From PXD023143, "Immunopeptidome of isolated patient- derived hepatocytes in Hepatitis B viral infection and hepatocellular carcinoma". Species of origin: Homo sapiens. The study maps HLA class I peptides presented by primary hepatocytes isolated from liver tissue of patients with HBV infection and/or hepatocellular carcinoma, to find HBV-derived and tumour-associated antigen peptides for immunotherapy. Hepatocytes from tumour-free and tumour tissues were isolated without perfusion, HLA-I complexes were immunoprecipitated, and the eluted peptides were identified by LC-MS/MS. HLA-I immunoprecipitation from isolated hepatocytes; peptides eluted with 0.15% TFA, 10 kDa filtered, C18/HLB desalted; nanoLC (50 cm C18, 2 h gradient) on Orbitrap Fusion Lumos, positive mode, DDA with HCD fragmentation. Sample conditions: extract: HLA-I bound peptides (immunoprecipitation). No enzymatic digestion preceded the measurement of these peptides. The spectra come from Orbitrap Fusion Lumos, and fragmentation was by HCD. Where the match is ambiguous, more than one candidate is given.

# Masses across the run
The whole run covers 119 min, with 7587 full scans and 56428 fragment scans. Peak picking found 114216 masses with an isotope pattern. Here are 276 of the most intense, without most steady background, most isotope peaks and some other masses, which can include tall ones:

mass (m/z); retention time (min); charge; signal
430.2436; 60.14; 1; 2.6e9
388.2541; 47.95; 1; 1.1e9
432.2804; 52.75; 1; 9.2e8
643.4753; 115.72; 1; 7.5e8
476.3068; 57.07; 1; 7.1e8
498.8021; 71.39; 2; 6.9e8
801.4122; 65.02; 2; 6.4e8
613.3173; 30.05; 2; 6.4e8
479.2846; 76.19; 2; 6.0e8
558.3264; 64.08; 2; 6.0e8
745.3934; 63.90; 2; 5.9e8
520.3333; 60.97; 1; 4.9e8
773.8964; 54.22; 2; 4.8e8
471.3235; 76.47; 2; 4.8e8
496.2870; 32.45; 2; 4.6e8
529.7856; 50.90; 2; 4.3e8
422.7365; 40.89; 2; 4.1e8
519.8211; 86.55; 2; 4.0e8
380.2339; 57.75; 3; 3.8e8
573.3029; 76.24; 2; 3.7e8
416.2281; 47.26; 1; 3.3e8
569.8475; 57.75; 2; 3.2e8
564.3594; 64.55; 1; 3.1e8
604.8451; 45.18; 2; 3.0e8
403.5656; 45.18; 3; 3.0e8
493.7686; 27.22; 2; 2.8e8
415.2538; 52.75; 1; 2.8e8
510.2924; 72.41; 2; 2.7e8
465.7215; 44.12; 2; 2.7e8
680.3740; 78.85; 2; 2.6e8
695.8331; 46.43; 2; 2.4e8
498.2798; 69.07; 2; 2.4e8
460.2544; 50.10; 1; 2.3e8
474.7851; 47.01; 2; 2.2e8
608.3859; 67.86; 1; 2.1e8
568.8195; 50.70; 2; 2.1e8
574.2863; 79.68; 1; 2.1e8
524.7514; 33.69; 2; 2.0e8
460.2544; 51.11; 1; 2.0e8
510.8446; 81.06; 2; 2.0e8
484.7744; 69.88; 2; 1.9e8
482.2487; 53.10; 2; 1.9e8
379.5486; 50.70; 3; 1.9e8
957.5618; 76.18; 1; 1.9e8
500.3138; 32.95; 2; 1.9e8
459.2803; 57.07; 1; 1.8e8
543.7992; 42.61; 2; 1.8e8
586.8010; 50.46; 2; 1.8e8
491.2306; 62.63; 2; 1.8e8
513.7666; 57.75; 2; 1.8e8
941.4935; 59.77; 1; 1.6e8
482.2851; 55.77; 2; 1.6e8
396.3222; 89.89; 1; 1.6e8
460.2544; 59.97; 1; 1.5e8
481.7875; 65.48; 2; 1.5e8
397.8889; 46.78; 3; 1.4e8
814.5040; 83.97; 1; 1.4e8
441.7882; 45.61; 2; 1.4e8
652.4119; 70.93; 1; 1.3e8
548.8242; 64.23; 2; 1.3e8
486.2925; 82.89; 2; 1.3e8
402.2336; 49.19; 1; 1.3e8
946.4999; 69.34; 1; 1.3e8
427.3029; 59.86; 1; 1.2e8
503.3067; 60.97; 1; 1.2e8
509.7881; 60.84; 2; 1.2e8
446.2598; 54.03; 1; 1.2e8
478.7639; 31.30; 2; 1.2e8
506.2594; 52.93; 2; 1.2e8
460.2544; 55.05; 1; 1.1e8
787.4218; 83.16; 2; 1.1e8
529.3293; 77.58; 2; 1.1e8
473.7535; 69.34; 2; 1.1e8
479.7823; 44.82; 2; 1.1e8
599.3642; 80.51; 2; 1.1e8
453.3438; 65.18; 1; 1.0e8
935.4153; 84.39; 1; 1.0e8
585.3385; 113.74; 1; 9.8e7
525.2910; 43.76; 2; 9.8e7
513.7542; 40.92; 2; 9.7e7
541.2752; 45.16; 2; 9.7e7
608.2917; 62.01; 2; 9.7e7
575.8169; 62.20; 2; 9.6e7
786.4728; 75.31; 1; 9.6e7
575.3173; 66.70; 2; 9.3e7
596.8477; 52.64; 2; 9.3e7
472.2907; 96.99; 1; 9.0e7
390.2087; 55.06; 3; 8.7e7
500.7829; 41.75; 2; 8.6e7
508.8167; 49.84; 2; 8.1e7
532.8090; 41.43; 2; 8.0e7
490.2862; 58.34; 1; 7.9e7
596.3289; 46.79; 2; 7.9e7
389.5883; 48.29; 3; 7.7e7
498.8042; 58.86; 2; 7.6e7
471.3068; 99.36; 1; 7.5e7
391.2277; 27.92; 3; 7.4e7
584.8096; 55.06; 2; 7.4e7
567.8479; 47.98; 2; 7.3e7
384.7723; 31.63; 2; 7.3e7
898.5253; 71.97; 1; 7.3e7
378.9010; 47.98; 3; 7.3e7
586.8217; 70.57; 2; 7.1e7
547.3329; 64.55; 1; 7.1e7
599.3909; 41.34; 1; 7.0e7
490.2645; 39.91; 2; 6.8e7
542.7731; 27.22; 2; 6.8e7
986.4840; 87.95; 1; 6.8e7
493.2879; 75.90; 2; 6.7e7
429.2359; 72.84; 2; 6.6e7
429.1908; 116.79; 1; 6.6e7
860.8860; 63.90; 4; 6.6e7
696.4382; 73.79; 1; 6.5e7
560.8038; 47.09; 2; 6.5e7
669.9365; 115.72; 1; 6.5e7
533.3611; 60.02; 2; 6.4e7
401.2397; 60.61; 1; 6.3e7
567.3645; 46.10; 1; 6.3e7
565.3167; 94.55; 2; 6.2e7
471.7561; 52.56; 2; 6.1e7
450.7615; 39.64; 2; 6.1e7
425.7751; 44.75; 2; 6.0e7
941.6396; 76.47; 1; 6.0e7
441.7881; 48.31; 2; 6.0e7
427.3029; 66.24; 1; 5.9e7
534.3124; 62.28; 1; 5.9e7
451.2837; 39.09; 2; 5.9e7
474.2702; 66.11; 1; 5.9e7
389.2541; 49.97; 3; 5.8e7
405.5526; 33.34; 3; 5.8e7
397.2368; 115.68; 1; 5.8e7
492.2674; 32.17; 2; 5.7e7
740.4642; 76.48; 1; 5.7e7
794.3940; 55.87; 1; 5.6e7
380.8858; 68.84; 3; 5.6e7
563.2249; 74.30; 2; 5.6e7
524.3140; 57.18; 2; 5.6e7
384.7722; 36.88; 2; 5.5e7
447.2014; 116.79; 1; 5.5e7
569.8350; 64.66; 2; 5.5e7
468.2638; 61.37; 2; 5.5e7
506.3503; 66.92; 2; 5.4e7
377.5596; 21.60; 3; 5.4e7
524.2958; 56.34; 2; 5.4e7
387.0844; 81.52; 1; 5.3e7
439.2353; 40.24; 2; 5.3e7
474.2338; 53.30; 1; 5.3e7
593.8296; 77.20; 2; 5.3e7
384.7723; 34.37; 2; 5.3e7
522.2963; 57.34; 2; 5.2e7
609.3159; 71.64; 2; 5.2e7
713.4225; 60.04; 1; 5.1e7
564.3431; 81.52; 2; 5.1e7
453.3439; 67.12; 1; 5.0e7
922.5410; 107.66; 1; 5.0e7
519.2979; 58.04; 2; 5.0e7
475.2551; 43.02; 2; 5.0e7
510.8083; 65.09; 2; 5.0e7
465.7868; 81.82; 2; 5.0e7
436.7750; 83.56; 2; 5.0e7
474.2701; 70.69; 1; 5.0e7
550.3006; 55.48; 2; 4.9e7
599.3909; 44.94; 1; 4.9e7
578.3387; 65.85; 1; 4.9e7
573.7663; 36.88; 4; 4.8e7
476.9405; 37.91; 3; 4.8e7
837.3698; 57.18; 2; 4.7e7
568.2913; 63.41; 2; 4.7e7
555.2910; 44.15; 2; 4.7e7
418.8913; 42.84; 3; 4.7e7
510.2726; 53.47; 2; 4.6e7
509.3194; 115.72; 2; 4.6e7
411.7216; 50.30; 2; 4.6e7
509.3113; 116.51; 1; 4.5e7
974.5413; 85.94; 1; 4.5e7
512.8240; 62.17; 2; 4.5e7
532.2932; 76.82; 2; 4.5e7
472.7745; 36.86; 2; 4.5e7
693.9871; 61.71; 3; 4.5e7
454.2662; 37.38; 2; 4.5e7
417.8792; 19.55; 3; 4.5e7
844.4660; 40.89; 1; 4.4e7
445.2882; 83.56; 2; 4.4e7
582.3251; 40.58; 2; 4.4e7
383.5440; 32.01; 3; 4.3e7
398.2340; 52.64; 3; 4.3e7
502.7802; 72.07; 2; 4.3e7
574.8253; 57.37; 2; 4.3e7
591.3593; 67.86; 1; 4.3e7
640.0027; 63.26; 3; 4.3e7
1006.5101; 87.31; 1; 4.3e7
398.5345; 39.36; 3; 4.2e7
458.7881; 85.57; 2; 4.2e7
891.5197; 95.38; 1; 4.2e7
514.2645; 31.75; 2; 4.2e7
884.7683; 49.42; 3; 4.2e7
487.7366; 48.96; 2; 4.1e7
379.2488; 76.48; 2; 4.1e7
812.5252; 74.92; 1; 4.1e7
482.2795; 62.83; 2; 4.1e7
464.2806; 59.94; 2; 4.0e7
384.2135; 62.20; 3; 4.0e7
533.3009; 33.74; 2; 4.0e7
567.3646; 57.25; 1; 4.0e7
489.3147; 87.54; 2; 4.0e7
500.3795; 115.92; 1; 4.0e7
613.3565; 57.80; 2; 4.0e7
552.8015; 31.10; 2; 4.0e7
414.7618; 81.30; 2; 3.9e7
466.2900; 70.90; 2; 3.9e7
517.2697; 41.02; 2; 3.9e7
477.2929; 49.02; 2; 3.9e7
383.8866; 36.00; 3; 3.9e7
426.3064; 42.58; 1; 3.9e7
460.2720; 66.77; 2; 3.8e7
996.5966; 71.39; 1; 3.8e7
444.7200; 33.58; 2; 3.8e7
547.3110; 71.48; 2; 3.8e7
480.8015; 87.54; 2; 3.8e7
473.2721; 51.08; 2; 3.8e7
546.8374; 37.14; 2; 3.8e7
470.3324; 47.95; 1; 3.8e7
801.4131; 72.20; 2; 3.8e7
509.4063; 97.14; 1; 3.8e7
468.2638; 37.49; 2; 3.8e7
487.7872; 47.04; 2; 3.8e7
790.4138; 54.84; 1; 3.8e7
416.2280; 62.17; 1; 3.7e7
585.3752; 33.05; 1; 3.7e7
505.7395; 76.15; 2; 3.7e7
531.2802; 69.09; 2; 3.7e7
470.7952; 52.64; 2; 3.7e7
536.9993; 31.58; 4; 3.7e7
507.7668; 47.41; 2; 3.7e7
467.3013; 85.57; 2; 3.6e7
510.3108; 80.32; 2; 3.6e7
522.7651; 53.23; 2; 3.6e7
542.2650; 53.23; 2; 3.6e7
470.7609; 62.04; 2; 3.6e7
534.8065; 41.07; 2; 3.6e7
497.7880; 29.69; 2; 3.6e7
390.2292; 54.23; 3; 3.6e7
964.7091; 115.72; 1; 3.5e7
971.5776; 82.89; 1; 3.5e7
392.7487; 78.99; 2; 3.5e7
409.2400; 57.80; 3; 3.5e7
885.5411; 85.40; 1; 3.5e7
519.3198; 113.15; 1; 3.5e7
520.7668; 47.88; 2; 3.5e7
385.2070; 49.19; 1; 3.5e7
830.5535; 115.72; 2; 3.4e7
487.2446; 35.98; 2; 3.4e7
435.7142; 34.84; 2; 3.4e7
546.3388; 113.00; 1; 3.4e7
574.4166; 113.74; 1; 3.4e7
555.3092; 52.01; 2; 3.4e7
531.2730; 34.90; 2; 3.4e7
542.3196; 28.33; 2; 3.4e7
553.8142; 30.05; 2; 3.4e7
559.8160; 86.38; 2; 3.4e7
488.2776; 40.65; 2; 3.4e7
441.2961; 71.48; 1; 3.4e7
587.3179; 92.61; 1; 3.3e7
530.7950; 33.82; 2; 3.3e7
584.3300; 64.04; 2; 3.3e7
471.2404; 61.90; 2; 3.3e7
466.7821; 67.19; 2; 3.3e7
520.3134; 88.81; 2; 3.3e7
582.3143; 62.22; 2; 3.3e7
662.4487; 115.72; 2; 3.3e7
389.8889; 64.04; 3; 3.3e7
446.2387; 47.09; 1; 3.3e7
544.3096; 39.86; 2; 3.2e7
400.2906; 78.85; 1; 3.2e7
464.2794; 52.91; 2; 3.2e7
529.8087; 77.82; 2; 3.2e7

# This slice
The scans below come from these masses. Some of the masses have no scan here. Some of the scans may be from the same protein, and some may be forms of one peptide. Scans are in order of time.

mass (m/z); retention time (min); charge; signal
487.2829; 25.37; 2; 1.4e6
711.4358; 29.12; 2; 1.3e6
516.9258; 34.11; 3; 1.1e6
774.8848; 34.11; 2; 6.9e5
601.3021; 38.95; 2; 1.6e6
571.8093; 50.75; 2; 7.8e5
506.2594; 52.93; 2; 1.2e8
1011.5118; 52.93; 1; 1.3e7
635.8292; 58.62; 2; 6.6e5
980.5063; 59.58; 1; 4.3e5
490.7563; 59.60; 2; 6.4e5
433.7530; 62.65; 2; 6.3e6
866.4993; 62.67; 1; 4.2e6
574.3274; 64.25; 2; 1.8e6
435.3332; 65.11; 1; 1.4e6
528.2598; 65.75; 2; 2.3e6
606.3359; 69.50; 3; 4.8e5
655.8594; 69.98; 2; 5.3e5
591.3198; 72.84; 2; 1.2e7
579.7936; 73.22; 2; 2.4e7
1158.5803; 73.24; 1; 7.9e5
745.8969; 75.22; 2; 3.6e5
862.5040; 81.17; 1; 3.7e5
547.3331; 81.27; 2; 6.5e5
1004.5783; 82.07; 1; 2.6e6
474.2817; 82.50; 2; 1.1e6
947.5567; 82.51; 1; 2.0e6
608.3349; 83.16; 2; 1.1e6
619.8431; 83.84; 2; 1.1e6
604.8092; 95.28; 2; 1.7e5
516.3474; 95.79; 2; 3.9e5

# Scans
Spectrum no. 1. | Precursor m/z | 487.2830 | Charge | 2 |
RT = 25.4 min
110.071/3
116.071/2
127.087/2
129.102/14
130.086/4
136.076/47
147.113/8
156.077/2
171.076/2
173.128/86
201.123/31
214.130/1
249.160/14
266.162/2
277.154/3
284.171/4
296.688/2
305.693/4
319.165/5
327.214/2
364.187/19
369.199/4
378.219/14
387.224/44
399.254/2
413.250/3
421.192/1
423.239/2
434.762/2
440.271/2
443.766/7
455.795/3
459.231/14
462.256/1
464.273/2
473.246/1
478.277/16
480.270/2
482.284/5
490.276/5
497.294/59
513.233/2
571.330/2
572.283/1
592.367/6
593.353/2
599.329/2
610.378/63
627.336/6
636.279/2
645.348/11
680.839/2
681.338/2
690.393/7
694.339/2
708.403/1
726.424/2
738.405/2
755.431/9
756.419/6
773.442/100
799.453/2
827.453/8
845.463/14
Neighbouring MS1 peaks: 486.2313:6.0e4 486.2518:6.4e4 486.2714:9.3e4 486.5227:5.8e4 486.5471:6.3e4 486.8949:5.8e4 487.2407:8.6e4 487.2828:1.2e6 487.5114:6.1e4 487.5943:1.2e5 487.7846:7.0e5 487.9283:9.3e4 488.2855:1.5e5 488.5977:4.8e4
Hits:
#1 SLYIGRHK - near certain, 99%
Source protein: Serum amyloid P-component (APCS, P02743)
Fragment annotation: imm. H 110.07; y1-H2O 129.10; y1-NH3 130.09; imm. Y 136.08; y1 147.11; a2 173.13; b2 201.12; internal GR 214.13; internal LY-CO 249.16; y2-H2O 266.16; internal LY 277.15; y2 284.17; y5++ 305.69; internal IGR 327.21; b3 364.19; y6++ 387.22; y3 440.27; y7++ 443.77; internal IGRH 464.27; precursor-H2O++ 478.28; y4-NH3 480.27; internal YIGR 490.28; y4 497.29; y5-NH3 593.35; y5 610.38; b6 690.39; y6-NH3 756.42; y6 773.44; a7 799.45; b7 827.45

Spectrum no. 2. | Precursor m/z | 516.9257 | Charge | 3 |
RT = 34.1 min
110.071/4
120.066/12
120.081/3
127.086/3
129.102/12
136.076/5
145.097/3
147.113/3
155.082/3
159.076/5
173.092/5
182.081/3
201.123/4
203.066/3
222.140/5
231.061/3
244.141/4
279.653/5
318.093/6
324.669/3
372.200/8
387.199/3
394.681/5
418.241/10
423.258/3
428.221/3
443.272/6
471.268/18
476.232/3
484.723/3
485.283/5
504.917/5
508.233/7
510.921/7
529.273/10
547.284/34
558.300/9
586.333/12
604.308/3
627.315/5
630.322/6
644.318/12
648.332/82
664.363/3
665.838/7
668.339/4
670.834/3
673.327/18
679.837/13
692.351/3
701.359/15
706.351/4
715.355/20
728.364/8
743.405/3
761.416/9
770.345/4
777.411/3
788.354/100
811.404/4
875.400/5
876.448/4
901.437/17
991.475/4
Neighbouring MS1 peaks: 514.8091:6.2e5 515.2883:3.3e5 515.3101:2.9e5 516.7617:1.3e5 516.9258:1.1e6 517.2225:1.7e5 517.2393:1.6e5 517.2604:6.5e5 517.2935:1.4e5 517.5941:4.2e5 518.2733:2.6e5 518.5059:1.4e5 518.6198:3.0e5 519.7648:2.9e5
Hits:
#1 SRQVSDDLTERAAT - near certain, 99%
Source protein: Prohibitin 1 (PHB1, P35232)
Fragment annotation: y1 120.07; y2-H2O 173.09; internal SD 203.07; internal DD 231.06; b2 244.14; b5++ 279.65; internal SDD 318.09; y6++ 324.67; b3 372.20; internal TER 387.20; b7++ 394.68; y4 418.24; a4 443.27; b4 471.27; precursor-H2O+++ 510.92; y5-H2O 529.27; y5 547.28; b5 558.30; y6-H2O 630.32; b11++ 644.32; y6 648.33; b12-H2O++ 670.83; b6 673.33; b12++ 679.84; b13-H2O++ 706.35; b13++ 715.36; y7-H2O 743.41; y7 761.42; b7-H2O 770.35; b7 788.35; y8 876.45; b8 901.44; y9 991.48

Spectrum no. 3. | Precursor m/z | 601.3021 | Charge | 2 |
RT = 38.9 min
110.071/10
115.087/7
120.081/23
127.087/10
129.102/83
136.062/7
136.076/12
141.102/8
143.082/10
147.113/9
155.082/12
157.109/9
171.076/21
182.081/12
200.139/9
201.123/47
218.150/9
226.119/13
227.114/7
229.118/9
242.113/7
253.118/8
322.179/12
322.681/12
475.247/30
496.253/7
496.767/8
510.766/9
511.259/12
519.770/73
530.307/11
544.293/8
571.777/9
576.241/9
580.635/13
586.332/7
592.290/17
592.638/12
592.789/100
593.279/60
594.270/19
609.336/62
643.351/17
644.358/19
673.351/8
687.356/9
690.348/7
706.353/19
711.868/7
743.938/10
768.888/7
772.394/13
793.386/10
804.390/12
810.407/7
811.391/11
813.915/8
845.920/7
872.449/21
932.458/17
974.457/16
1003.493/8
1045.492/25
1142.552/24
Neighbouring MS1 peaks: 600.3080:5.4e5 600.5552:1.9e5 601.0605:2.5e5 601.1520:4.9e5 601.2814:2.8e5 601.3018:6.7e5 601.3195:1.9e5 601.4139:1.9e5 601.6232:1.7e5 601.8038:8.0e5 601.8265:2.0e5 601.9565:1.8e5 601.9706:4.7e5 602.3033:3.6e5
Hits:
#1 RAYSDLSRAY - near certain, 99%
Source protein: Serum amyloid P-component (APCS, P02743)
Fragment annotation: imm. Y 136.08; y1 182.08; y2 253.12; b8++ 475.25; y4 496.25; b9++ 510.77; b5-NH3 576.24; precursor-NH3++ 592.79; y5 609.34; b6 706.35; b7 793.39; y7 811.39; b8-NH3 932.46; y8 974.46; b9-NH3 1003.49; y9 1045.49

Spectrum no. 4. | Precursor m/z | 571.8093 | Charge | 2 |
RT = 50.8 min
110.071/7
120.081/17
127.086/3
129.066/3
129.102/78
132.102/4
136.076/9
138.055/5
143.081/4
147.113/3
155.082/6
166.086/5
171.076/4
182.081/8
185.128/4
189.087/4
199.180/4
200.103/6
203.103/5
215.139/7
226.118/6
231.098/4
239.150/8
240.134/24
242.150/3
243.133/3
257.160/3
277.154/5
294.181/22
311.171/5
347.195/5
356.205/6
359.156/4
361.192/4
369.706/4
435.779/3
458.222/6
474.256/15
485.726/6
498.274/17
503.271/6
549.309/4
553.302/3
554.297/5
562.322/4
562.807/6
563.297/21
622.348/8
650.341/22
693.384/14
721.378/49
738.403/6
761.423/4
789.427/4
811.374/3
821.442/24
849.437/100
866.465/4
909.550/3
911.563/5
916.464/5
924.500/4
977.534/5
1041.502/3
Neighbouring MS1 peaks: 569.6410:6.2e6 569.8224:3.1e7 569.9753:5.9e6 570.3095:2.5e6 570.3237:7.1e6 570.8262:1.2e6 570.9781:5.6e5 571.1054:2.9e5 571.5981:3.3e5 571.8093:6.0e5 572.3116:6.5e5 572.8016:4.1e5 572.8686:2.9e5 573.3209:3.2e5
Hits:
#1 AQRFFAQKF - near certain, 99%
Source protein: Density-regulated protein (DENR, O43583)
Fragment annotation: imm. F 120.08; y1 166.09; b2 200.10; b4-H2O++ 243.13; internal QK 257.16; y2-NH3 277.15; y2 294.18; b3 356.21; b6++ 361.19; b4 503.27; precursor-H2O++ 562.81; precursor-NH3++ 563.30; a5 622.35; b5 650.34; a6 693.38; b6 721.38; a7 821.44; b7 849.44; b8 977.53

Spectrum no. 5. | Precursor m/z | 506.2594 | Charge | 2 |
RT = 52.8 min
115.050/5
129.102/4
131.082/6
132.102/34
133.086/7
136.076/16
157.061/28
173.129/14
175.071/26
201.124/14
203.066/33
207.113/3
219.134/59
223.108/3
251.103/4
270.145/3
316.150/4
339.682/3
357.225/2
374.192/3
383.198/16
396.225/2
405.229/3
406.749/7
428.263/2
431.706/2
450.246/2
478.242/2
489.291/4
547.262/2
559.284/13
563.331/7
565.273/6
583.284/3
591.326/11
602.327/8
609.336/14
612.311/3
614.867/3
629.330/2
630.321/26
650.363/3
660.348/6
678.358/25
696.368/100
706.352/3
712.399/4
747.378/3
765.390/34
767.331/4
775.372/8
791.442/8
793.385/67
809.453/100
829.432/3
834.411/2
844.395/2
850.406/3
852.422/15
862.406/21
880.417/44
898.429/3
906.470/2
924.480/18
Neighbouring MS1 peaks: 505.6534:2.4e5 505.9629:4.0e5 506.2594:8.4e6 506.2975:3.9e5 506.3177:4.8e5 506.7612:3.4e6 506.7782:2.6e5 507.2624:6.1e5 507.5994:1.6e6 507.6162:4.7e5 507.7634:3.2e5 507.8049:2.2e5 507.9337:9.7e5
Hits:
#1 SDLSRAYSL - near certain, 99%
Source protein: Serum amyloid P-component (APCS, P02743)
Fragment annotation: y1 132.10; imm. Y 136.08; a2 175.07; y2-H2O 201.12; b2 203.07; y2 219.13; internal YS-CO 223.11; internal YS 251.10; b3 316.15; y6-H2O++ 339.68; internal LSR 357.23; y7-H2O++ 396.23; y7++ 405.23; internal LSRA 428.26; b8-H2O++ 431.71; internal SRAY 478.24; b5 559.28; y5-H2O 591.33; a6 602.33; y5 609.34; b6-H2O 612.31; b6 630.32; y6-H2O 678.36; y6 696.37; a7 765.39; b7-H2O 775.37; y7-H2O 791.44; b7 793.39; y7 809.45; a8 852.42; b8-H2O 862.41; b8 880.42; y8-H2O 906.47; y8 924.48

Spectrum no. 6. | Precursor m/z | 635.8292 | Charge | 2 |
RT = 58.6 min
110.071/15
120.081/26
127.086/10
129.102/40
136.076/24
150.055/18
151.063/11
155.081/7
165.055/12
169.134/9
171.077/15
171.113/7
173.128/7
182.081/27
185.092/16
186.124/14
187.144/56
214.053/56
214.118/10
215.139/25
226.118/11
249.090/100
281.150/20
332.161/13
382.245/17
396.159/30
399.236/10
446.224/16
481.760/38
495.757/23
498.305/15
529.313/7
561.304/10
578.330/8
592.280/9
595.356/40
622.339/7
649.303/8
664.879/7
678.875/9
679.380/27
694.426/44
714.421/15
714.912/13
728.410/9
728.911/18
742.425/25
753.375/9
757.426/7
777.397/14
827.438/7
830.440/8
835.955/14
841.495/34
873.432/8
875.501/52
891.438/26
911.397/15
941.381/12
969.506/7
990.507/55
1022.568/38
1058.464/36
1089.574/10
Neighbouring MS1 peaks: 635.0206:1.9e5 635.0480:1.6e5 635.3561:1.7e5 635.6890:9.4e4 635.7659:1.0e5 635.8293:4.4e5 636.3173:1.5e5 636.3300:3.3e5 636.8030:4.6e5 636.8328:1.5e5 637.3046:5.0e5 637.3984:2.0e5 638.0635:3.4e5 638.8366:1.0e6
Hits:
#1 TM[Oxidation]FPVGKNVVY - near certain, 99%
Source protein: Complement component C7 (C7, P10643)
Fragment annotation: imm. F 120.08; imm. Y 136.08; y1 182.08; b2-CH4SO 185.09; b2 249.09; y2 281.15; b3-CH4SO 332.16; internal PVGK 382.25; b3 396.16; internal VGKN 399.24; b8++ 446.22; b9++ 495.76; b5 592.28; internal PVGKNV 595.36; b6 649.30; y6 679.38; b7 777.40; b8-CH4SO 827.44; b8-H2O 873.43; y8 875.50; b8 891.44; b9 990.51; y9 1022.57; b10 1089.57

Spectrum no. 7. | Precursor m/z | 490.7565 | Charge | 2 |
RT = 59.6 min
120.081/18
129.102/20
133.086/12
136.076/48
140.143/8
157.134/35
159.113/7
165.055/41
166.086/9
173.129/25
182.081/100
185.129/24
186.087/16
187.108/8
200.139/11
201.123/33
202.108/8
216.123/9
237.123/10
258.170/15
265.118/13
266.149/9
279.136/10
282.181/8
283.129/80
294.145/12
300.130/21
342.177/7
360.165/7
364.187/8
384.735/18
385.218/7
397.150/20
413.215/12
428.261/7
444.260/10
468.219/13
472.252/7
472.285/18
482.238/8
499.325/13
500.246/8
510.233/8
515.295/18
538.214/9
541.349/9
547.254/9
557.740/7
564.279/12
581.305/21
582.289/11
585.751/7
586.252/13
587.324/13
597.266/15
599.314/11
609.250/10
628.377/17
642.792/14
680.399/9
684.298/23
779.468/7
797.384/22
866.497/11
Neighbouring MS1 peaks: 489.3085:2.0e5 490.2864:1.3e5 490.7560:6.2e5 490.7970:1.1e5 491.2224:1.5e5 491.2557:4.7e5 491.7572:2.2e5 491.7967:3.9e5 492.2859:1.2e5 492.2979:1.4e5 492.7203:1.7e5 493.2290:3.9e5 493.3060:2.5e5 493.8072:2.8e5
Hits:
#1 ANNLSVVTY - near certain, 99%
Source protein: Protein ILRUN (ILRUN, Q9H6K1)
Fragment annotation: imm. Y 136.08; y1 182.08; b2 186.09; y2-H2O 265.12; y2 283.13; b3 300.13; internal NNL 342.18; y3-H2O 364.19; a4 385.22; b4 413.22; a5 472.25; precursor-NH3++ 482.24; b5 500.25; b6-H2O 581.31; b6-NH3 582.29; b6 599.31

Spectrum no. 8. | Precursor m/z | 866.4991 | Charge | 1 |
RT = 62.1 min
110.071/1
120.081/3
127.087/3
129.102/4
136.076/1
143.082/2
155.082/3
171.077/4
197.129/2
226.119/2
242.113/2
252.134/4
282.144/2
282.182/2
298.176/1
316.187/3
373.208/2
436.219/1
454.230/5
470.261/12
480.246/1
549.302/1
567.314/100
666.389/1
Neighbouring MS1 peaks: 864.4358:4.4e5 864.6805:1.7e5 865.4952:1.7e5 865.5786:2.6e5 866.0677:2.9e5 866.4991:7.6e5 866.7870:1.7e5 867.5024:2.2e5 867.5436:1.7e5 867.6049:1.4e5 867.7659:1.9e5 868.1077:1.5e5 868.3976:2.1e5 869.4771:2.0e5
Hits:
#1 VTVPPGPSL - near certain, 99%
Source protein: Putative PIP5K1A and PSMD4-like protein (PIPSL, A2A3N6) (or a close relative)
Fragment annotation: internal PG-CO 127.09; internal PG 155.08; internal VP 197.13; internal GPS 242.11; internal PPG 252.13; y3-H2O 298.18; y3 316.19; y4 373.21; internal PPGPS 436.22; y5 470.26; y6-H2O 549.30; y6 567.31

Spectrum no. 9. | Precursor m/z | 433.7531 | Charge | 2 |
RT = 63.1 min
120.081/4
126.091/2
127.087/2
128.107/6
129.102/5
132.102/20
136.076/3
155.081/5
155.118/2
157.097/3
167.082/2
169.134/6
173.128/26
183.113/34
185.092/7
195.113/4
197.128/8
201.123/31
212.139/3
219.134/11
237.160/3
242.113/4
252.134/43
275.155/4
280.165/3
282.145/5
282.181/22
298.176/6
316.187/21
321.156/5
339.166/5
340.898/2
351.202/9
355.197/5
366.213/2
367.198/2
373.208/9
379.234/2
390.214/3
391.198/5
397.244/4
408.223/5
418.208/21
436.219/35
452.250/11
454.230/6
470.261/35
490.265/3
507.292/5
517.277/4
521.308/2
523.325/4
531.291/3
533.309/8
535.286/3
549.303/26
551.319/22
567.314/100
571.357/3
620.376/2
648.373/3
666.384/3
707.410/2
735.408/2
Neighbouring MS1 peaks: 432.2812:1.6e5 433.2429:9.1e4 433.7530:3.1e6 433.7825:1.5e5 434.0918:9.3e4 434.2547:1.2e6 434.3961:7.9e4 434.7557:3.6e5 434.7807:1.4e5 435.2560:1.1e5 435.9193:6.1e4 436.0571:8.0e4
Same neutral mass as scan 8, at another charge. Recurring here: that scan's y3, y4, y5 and y6.
Hits:
#1 VTVPPGPSL - near certain, 99%
Source protein: Putative PIP5K1A and PSMD4-like protein (PIPSL, A2A3N6) (or a close relative)
Fragment annotation: internal PG-CO 127.09; y1 132.10; internal PG 155.08; internal PS-CO 157.10; internal PS-H2O 167.08; internal VP-CO 169.13; a2 173.13; b2-H2O 183.11; internal PS 185.09; internal PP 195.11; internal VP 197.13; b2 201.12; y2 219.13; internal GPS 242.11; internal PPG 252.13; b3-H2O 282.18; y3-H2O 298.18; y3 316.19; internal PGPS 339.17; internal VPPG 351.20; y4-H2O 355.20; y4 373.21; b4-H2O 379.23; b4 397.24; internal PPGPS 436.22; y5-H2O 452.25; y5 470.26; a6 523.33; b6-H2O 533.31; y6-H2O 549.30; b6 551.32; y6 567.31; a7 620.38; b7 648.37; y7 666.38; a8 707.41; b8 735.41

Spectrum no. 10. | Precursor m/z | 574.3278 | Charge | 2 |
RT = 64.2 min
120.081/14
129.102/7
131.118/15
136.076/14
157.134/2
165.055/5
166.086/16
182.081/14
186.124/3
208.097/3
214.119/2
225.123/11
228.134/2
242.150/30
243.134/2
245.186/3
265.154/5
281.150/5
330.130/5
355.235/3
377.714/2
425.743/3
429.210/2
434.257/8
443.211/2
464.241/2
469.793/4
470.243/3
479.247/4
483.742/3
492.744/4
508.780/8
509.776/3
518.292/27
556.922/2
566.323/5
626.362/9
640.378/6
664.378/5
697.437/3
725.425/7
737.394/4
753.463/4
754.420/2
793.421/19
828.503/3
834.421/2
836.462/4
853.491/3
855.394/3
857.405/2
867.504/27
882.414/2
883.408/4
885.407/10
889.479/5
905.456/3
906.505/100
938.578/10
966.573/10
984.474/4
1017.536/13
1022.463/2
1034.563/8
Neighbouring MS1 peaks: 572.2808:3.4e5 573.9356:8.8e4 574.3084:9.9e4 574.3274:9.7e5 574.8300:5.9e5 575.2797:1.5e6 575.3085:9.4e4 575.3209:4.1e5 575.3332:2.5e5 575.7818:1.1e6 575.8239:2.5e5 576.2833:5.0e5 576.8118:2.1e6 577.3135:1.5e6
Hits:
#1 LQLERINVY - near certain, 99%
Source protein: Tubulin beta-4B chain (TUBB4B, P68371) (or a close relative)
Fragment annotation: imm. Y 136.08; y1 182.08; internal NV-CO 186.12; internal NV 214.12; b2-NH3 225.12; internal IN 228.13; b2 242.15; internal LE 243.13; y2 281.15; b3 355.24; b7-NH3++ 425.74; b7++ 434.26; y8-H2O++ 508.78; b5 640.38; y5 664.38; b6 753.46; y6 793.42; b7 867.50; y7-NH3 889.48; y7 906.51; a8 938.58; b8 966.57; y8-NH3 1017.54; y8 1034.56

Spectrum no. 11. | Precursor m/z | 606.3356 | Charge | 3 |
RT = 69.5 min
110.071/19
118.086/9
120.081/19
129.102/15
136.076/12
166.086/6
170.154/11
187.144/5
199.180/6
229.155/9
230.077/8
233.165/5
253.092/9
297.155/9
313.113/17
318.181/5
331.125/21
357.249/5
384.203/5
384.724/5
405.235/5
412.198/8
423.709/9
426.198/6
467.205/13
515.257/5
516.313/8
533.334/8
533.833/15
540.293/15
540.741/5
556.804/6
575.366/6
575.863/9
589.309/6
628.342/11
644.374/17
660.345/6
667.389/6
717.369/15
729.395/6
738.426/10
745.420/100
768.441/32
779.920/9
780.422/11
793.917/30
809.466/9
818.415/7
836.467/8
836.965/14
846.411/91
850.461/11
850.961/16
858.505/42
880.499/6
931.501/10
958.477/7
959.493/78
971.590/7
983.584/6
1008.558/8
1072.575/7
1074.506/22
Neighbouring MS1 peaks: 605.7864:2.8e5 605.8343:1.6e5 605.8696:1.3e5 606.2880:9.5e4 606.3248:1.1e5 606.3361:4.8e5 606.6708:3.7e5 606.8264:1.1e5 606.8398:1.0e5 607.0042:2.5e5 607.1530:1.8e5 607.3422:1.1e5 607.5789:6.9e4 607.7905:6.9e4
Hits:
#1 VARFDAGELITQRELV - near certain, 99%
Source protein: Prohibitin 1 (PHB1, P35232)
Fragment annotation: y1 118.09; imm. F 120.08; b8++ 423.71; internal TQRE 515.26; y4 516.31; b5 589.31; y5 644.37; b6 660.35; b7 717.37; b13++ 729.40; y6 745.42; b14++ 793.92; a8 818.42; b8 846.41; b15++ 850.46; y15-NH3++ 850.96; y7 858.51; a9 931.50; b9 959.49; y8 971.59; b10 1072.58

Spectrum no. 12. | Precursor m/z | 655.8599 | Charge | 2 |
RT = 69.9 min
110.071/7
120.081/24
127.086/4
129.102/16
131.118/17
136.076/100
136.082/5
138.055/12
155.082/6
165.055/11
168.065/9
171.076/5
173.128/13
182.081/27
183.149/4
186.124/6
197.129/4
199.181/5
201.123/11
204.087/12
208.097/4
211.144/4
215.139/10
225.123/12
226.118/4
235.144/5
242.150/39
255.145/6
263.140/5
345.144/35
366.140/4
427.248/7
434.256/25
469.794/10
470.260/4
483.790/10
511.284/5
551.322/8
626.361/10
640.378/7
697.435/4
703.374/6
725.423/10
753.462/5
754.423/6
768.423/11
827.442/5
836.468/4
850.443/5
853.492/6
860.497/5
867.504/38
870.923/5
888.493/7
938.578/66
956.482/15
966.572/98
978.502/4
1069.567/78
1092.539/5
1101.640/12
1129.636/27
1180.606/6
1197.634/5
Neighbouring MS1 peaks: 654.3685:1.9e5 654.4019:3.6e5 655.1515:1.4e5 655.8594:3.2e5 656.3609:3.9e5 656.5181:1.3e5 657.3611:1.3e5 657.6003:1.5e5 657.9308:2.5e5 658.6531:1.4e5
Against scan 10, this peptide measures about 163.06 Da heavier. Shared peaks include that scan's b2, b5, b6, b7, b7++, b8 and y1. Moved by the same mass: that scan's y5 to 827.44 (y6 here), y6 to 956.48 (y7 here), y7 to 1069.57 (y8 here), y8 to 1197.63 (y9 here).
Hits:
#1 LQLERINVYY - near certain, 99%
Source protein: Tubulin beta-4B chain (TUBB4B, P68371) (or a close relative)
Fragment annotation: imm. Y 136.08; y1 182.08; b2-NH3 225.12; internal VY-CO 235.14; b2 242.15; internal VY 263.14; y2 345.14; b7++ 434.26; b8++ 483.79; b5 640.38; b6 753.46; y6 827.44; b7 867.50; a8 938.58; y7 956.48; b8 966.57; y8 1069.57; a9 1101.64; b9 1129.64; y9-NH3 1180.61; y9 1197.63

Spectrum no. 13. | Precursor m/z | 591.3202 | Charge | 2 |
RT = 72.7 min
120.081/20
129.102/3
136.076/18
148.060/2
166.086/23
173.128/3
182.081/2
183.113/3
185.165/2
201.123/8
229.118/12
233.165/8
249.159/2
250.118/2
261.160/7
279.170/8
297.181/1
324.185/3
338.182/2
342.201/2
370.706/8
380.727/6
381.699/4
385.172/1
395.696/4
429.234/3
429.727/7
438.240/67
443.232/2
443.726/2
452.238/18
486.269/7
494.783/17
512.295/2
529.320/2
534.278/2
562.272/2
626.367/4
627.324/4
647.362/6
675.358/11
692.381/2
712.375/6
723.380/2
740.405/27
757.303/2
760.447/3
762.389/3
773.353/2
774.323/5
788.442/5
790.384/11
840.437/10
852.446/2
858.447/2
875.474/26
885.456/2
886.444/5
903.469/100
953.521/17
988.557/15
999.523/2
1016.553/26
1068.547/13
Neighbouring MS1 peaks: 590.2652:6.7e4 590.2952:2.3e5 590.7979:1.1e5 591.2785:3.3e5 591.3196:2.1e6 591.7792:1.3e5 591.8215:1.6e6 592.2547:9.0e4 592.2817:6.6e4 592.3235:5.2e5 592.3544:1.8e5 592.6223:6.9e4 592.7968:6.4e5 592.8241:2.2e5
Hits:
#1 LDLQRNYIF - near certain, 99%
Source protein: Transforming growth factor beta activator LRRC33 (NRROS, Q86YC3)
Fragment annotation: imm. F 120.08; imm. Y 136.08; y1 166.09; a2 201.12; b2 229.12; y2-H2O 261.16; y2 279.17; b3 342.20; b6++ 370.71; b7-H2O++ 443.23; b7-NH3++ 443.73; b7++ 452.24; internal LQRN 512.30; internal QRNY 562.27; b5 626.37; y5 712.38; b6-NH3 723.38; b6 740.41; y6 840.44; a7 875.47; b7-H2O 885.46; b7-NH3 886.44; b7 903.47; y7 953.52; a8 988.56; b8-NH3 999.52; b8 1016.55; y8 1068.55

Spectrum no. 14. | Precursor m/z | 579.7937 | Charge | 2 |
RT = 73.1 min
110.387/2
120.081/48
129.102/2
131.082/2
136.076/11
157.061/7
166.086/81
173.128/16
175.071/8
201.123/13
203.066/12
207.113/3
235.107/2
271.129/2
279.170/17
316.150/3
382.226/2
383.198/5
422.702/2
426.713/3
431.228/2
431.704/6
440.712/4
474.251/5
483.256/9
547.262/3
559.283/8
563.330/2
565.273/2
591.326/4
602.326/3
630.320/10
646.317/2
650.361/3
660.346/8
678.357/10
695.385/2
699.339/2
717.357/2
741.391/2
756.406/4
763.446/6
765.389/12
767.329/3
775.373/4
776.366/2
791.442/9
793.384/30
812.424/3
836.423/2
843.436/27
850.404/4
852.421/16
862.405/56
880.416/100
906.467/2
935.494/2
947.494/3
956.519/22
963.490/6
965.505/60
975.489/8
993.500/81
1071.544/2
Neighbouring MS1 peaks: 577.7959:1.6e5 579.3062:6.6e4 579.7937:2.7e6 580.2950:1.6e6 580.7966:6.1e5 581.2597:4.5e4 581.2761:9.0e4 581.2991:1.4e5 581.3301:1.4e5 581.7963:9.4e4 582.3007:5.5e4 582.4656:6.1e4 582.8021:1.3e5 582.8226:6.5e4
Against scan 5, the neutral mass is about 147.07 Da heavier. Recurring here: scan 5's b2, b3, b5, b6, b7 and b8. Moved by the same mass: scan 5's y1 to 279.17 (y2 here), y5 to 756.41 (y6 here), y6 to 843.44 (y7 here), y7 to 956.52 (y8 here), y8 to 1071.54 (y9 here).
Hits:
#1 SDLSRAYSLF - near certain, 99%
Source protein: Serum amyloid P-component (APCS, P02743)
Fragment annotation: imm. F 120.08; imm. Y 136.08; y1 166.09; internal LS-CO 173.13; a2 175.07; internal LS 201.12; b2 203.07; internal AY-CO 207.11; internal AY 235.11; y2 279.17; b3 316.15; b8-H2O++ 431.70; b8++ 440.71; b5 559.28; a6 602.33; b6 630.32; y6 756.41; a7 765.39; b7-H2O 775.37; b7 793.38; y7 843.44; a8 852.42; b8-H2O 862.41; b8 880.42; y8 956.52; a9 965.51; b9-H2O 975.49; b9 993.50; y9 1071.54

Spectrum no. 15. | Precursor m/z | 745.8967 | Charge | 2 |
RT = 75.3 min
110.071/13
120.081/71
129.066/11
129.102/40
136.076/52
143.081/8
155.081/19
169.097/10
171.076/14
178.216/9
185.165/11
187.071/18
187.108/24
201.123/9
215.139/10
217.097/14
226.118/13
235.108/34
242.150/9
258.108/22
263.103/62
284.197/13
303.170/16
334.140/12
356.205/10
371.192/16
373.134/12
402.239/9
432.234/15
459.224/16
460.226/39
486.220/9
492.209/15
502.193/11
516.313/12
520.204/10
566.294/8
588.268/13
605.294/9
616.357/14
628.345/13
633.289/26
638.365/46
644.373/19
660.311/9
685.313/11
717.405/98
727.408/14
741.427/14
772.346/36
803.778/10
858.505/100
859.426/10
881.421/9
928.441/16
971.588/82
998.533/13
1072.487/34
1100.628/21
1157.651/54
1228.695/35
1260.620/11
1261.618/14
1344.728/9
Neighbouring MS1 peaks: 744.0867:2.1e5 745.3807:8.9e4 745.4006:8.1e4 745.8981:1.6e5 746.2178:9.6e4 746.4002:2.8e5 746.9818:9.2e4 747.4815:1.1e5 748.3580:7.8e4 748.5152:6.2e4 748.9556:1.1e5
Compared with scan 11, this peptide measures about 326.21 Da lighter. The peaks in common include that scan's y4, y5, y7 and y8. Moved by the same mass, divided by the ion's charge: that scan's b5 to 263.10 (b2 here), b6 to 334.14 (b3 here), b8 to 520.20 (b5 here), b9 to 633.29 (b6 here), b13++ to 566.29 (b10++ here).
Hits:
#1 FDAGELITQRELV - near certain, 99%
Source protein: Prohibitin 1 (PHB1, P35232)
Fragment annotation: imm. F 120.08; internal AG 129.07; internal DA 187.07; internal IT 215.14; a2 235.11; internal AGE 258.11; b2 263.10; b3 334.14; internal AGEL 371.19; internal DAGE 373.13; a5 492.21; b5-H2O 502.19; y4 516.31; b5 520.20; b10++ 566.29; a6 605.29; b6 633.29; y5 644.37; y6-H2O 727.41; y7 858.51; y8 971.59; y9 1100.63; y10 1157.65; y11 1228.70; b11 1260.62; b11 13C 1261.62

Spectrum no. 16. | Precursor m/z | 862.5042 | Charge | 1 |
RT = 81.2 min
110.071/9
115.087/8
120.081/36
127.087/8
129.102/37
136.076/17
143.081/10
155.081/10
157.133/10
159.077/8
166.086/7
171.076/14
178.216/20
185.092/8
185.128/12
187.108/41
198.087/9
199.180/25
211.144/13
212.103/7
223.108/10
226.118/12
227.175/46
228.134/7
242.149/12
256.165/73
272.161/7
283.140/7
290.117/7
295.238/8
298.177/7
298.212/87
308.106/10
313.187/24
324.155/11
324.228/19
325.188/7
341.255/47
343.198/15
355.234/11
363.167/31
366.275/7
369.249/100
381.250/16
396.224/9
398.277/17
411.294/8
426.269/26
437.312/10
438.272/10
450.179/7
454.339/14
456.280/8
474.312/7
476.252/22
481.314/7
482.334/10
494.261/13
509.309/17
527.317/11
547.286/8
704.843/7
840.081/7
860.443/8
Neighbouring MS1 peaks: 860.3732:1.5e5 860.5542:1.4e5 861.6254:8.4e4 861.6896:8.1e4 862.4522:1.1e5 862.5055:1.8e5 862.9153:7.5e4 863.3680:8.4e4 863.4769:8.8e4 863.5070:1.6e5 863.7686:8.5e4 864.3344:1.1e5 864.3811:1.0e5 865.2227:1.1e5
Hits:
#1 ILAALGTGF - near certain, 99%
Source protein: Antizyme inhibitor 1 (AZIN1, O14977)
Fragment annotation: imm. F 120.08; y1 166.09; a2 199.18; y2 223.11; b2 227.18; internal ALG 242.15; internal LAA 256.17; internal LGT 272.16; b3 298.21; internal AALG 313.19; y3 324.16; a4 341.26; internal ALGT 343.20; y4-H2O 363.17; b4 369.25; a5 454.34; y5-H2O 476.25; b5 482.33; y5 494.26; y6-H2O 547.29

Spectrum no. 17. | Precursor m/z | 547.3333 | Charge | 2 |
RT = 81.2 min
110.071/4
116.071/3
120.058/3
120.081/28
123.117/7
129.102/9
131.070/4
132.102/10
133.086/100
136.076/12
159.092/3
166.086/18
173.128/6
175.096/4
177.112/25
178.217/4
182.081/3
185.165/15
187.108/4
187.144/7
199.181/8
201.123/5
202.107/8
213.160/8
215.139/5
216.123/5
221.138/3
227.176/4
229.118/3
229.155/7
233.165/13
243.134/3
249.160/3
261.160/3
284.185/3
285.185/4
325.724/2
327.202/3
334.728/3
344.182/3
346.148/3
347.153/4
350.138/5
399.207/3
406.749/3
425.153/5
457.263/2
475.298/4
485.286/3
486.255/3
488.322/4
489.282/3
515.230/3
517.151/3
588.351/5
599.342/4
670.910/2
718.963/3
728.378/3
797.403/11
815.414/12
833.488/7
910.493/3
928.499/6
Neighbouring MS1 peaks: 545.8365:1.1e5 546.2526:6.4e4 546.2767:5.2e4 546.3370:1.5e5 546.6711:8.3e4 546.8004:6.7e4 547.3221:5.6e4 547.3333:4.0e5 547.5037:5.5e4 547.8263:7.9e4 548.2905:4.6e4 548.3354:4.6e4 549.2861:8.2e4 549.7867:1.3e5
Hits: none found

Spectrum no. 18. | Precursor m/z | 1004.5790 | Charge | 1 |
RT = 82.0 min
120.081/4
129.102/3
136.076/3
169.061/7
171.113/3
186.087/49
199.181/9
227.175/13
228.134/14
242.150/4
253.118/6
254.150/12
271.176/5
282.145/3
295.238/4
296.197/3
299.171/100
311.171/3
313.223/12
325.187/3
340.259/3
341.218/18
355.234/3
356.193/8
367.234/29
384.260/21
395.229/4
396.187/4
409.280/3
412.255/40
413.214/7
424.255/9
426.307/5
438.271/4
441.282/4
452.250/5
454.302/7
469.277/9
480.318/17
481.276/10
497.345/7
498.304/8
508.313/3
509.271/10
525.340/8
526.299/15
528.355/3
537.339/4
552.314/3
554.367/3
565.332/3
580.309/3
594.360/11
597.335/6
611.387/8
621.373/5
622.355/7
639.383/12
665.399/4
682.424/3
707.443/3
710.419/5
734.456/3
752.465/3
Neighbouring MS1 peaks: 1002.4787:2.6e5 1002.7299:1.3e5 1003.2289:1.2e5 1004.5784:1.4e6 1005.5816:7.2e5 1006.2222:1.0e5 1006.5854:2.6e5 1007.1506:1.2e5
Hits:
#1 NAIINILSF - toss-up, 55%
#2 IQGINLLFS - long shot, 30%
Fragment annotation (top candidate): imm. F 120.08; b2 186.09; internal II-CO 199.18; internal II 227.18; internal IN 228.13; y2 253.12; a3 271.18; b3 299.17; internal IIN 341.22; a4 384.26; b4-NH3 395.23; b4 412.26; internal IINI 454.30; a5 498.30; b5-NH3 509.27; b5 526.30; a6 611.39; b6-H2O 621.37; b6-NH3 622.36; b6 639.38; b7-H2O 734.46; b7 752.47

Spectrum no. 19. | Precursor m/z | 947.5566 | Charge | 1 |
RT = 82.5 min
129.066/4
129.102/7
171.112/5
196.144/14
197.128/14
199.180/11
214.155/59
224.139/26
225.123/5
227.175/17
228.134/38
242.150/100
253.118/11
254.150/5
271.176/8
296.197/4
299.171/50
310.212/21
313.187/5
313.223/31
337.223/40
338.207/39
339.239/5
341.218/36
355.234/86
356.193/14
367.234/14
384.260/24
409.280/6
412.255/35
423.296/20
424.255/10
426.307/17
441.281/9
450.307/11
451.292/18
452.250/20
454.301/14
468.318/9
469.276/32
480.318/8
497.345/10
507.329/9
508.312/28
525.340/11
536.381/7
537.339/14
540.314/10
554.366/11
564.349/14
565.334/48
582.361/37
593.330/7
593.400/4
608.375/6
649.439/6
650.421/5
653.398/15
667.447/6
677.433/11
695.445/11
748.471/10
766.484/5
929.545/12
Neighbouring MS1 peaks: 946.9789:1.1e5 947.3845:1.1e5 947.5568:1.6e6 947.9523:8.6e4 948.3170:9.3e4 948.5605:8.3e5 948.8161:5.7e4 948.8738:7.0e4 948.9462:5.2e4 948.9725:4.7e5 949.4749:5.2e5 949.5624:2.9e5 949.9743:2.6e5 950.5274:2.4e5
Hits:
#1 QIILGGLAY - near certain, 99%
Source protein: Solute carrier family 22 member 10 (SLC22A10, Q63ZE4)
Fragment annotation: internal LG 171.11; internal II-CO 199.18; a2 214.16; internal II 227.18; internal LGG 228.13; b2 242.15; y2 253.12; internal GGLA 299.17; internal ILGG 341.22; b3 355.23; b4-H2O 450.31; b4-NH3 451.29; b4 468.32; a5 497.35; b5-H2O 507.33; b5-NH3 508.31; b5 525.34; a6 554.37; b6-H2O 564.35; b6-NH3 565.33; b6 582.36; y6 593.33; a7 667.45; b7-H2O 677.43; b7 695.45; b8-H2O 748.47; b8 766.48; precursor-H2O 929.55

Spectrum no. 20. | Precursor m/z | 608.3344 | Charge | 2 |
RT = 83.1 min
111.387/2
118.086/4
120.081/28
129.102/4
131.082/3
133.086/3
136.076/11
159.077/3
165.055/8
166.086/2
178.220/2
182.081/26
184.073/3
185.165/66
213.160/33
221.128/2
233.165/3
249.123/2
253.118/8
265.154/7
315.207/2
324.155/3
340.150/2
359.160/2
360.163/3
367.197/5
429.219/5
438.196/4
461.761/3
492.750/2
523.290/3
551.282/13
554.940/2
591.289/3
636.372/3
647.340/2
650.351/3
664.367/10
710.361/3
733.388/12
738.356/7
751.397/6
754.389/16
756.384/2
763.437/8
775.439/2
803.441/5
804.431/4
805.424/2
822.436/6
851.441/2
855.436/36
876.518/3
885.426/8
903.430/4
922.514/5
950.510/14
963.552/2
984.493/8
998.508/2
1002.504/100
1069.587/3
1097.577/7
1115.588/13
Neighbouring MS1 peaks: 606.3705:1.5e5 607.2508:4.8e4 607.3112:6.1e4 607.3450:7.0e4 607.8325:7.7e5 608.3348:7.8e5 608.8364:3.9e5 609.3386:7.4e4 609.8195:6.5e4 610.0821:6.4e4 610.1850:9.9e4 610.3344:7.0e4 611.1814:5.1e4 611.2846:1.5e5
Hits:
#1 VLPPENILSAY - near certain, 99%
Source protein: Serum amyloid P-component (APCS, P02743)
Fragment annotation: imm. Y 136.08; y1 182.08; a2 185.17; b2 213.16; y2 253.12; internal PPE 324.16; y3 340.15; internal PPEN 438.20; internal PPENI 551.28; b6 650.35; internal PPENIL 664.37; b7 763.44; b8 876.52; b9 963.55
Likely also present: VLFTGREFFV, 2+, precursor 607.83. Ions: y1 118.09; y2 265.15; y6 754.39; b7 803.44; y7 855.44; b8 950.51; y8 1002.50; b9 1097.58; y9 1115.59

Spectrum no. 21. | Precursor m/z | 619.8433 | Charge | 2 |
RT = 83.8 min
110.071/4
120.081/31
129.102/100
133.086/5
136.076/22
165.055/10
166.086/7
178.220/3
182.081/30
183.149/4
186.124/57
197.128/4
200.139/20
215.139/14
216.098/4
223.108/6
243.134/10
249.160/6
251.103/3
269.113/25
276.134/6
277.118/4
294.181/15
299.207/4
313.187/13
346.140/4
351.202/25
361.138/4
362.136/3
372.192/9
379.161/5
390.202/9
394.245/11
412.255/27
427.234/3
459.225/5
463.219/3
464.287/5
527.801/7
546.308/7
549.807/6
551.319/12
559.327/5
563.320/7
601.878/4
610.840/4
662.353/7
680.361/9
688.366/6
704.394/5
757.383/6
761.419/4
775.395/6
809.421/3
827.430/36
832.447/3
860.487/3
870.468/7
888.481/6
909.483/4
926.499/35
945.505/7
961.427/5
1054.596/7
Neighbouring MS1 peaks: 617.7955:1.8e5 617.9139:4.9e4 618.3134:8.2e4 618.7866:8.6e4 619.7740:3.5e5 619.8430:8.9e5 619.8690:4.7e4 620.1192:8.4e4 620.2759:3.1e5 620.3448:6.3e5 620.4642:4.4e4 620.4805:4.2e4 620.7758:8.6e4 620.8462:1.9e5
Hits:
#1 [Acetyl]-AAKVFESIGKF - near certain, 99%
Source protein: Prohibitin 1 (PHB1, P35232)
Fragment annotation: imm. F 120.08; y1 166.09; internal GK 186.12; internal AK 200.14; internal FE 277.12; y2 294.18; internal AKV 299.21; b3 313.19; y3 351.20; b4-H2O 394.25; b4 412.26; internal VFES 463.22; y4 464.29; y9++ 527.80; y5 551.32; b5 559.33; y10++ 563.32; precursor-H2O++ 610.84; y6-H2O 662.35; y6 680.36; b6 688.37; b7-H2O 757.38; b7 775.40; y7-H2O 809.42; y7 827.43; a8 860.49; b8-H2O 870.47; b8 888.48; y8 926.50; b9 945.51; y9 1054.60

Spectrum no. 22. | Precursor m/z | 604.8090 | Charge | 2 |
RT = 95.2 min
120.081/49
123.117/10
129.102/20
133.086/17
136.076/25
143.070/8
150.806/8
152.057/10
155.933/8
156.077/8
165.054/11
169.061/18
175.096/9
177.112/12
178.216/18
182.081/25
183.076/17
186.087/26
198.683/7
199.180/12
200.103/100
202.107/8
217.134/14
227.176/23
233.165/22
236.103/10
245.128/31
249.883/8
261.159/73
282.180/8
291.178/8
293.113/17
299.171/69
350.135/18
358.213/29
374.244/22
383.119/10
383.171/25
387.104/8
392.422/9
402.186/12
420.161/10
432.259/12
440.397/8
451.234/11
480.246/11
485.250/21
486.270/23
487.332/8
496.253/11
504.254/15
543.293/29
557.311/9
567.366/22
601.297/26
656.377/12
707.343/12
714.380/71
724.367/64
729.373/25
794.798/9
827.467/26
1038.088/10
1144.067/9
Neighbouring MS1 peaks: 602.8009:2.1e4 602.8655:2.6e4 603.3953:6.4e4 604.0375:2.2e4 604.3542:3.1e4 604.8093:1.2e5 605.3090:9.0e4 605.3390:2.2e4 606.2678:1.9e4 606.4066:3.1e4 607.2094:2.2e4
Hits:
#1 AQVWPFLGQY - near certain, 99%
Source protein: Extended synaptotagmin-1 (ESYT1, Q9BSJ8)
Fragment annotation: imm. F 120.08; imm. Y 136.08; y1 182.08; b2-NH3 183.08; b2 200.10; y2-NH3 293.11; b3 299.17; y3-NH3 350.14; internal PFL 358.21; y4 480.25; b4 485.25; internal PFLGQ 543.29; y6-NH3 707.34; y6 724.37; b6 729.37

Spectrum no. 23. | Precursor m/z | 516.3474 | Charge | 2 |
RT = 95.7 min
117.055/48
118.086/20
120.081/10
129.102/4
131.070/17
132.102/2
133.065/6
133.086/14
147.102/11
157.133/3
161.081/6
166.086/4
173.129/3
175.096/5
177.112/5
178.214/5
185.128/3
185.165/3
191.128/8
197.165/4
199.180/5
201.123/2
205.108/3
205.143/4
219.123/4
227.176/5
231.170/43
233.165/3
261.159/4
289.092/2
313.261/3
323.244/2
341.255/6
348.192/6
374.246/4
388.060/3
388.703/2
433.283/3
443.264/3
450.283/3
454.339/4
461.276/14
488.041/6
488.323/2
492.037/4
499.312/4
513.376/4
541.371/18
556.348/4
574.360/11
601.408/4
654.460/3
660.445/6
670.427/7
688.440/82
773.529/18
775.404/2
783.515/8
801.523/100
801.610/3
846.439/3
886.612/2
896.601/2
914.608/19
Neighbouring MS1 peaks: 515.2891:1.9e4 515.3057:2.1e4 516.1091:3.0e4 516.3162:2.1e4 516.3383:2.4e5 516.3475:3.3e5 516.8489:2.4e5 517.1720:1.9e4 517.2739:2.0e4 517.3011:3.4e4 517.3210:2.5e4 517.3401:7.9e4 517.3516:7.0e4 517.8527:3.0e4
Hits:
#1 KVISLFILV - near certain, 98%
Source protein: Complement component C7 (C7, P10643)
Fragment annotation: y1 118.09; imm. F 120.08; internal IS-CO 173.13; internal IL-CO 199.18; internal IS 201.12; internal IL 227.18; y2 231.17; internal LF-CO 233.17; internal LF 261.16; a3 313.26; b3-H2O 323.24; b3 341.26; internal SLF 348.19; internal LFI 374.25; internal ISLF 461.28; a5 513.38; b5 541.37; a6 660.45; b6-H2O 670.43; b6 688.44; a7 773.53; b7-H2O 783.52; b7 801.52; a8 886.61; b8-H2O 896.60; b8 914.61

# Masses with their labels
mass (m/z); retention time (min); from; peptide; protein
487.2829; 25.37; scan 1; SLYIGRHK; APCS
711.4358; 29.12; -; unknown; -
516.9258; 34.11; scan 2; SRQVSDDLTERAAT; PHB1
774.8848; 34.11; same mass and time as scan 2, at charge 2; SRQVSDDLTERAAT; PHB1
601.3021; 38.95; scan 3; RAYSDLSRAY; APCS
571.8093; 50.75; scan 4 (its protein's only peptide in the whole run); AQRFFAQKF; DENR (rests on one peptide)
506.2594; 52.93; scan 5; SDLSRAYSL; APCS
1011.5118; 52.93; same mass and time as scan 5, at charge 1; SDLSRAYSL; APCS
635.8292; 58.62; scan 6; TM[Oxidation]FPVGKNVVY; C7
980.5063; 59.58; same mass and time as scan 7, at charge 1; ANNLSVVTY; ILRUN
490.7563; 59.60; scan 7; ANNLSVVTY; ILRUN
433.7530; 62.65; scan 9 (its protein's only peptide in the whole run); VTVPPGPSL; PIPSL (or a close relative) (rests on one peptide)
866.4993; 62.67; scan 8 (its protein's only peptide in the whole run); VTVPPGPSL; PIPSL (or a close relative) (rests on one peptide)
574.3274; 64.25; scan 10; LQLERINVY; TUBB4B (or a close relative)
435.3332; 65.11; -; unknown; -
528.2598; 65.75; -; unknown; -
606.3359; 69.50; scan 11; VARFDAGELITQRELV; PHB1
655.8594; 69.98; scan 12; LQLERINVYY; TUBB4B (or a close relative)
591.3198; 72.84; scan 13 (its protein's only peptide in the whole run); LDLQRNYIF; NRROS (rests on one peptide)
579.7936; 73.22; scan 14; SDLSRAYSLF; APCS
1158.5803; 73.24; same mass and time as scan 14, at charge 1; SDLSRAYSLF; APCS
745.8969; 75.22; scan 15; FDAGELITQRELV; PHB1
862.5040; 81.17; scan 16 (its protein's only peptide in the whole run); ILAALGTGF; AZIN1 (rests on one peptide)
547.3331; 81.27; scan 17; unknown; -
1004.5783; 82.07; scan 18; NAIINILSF (uncertain); -
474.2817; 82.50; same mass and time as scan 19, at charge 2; QIILGGLAY; SLC22A10
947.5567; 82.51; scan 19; QIILGGLAY; SLC22A10
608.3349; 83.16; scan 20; VLPPENILSAY; APCS
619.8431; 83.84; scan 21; [Acetyl]-AAKVFESIGKF; PHB1
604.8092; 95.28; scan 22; AQVWPFLGQY; ESYT1
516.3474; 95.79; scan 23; KVISLFILV; C7

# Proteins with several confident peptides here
- Scans 1, 3, 5, 14 and 20: 5 peptides of Serum amyloid P-component (APCS, P02743). These scans cover residues 57-69, 91-98 and 182-192 of its 223 residues.
- Scans 2, 11, 15 and 21: 4 peptides of Prohibitin 1 (PHB1, P35232). These scans cover residues 2-12 and 131-160 of its 272 residues.
- Scans 6 and 23: 2 peptides of Complement component C7 (C7, P10643). These scans cover residues 2-10 and 587-597 of its 843 residues.
- Scans 10 and 12: 2 peptides of Tubulin beta-4B chain (TUBB4B, P68371). These scans cover residues 42-51 of its 445 residues. Each could also come from a close relative.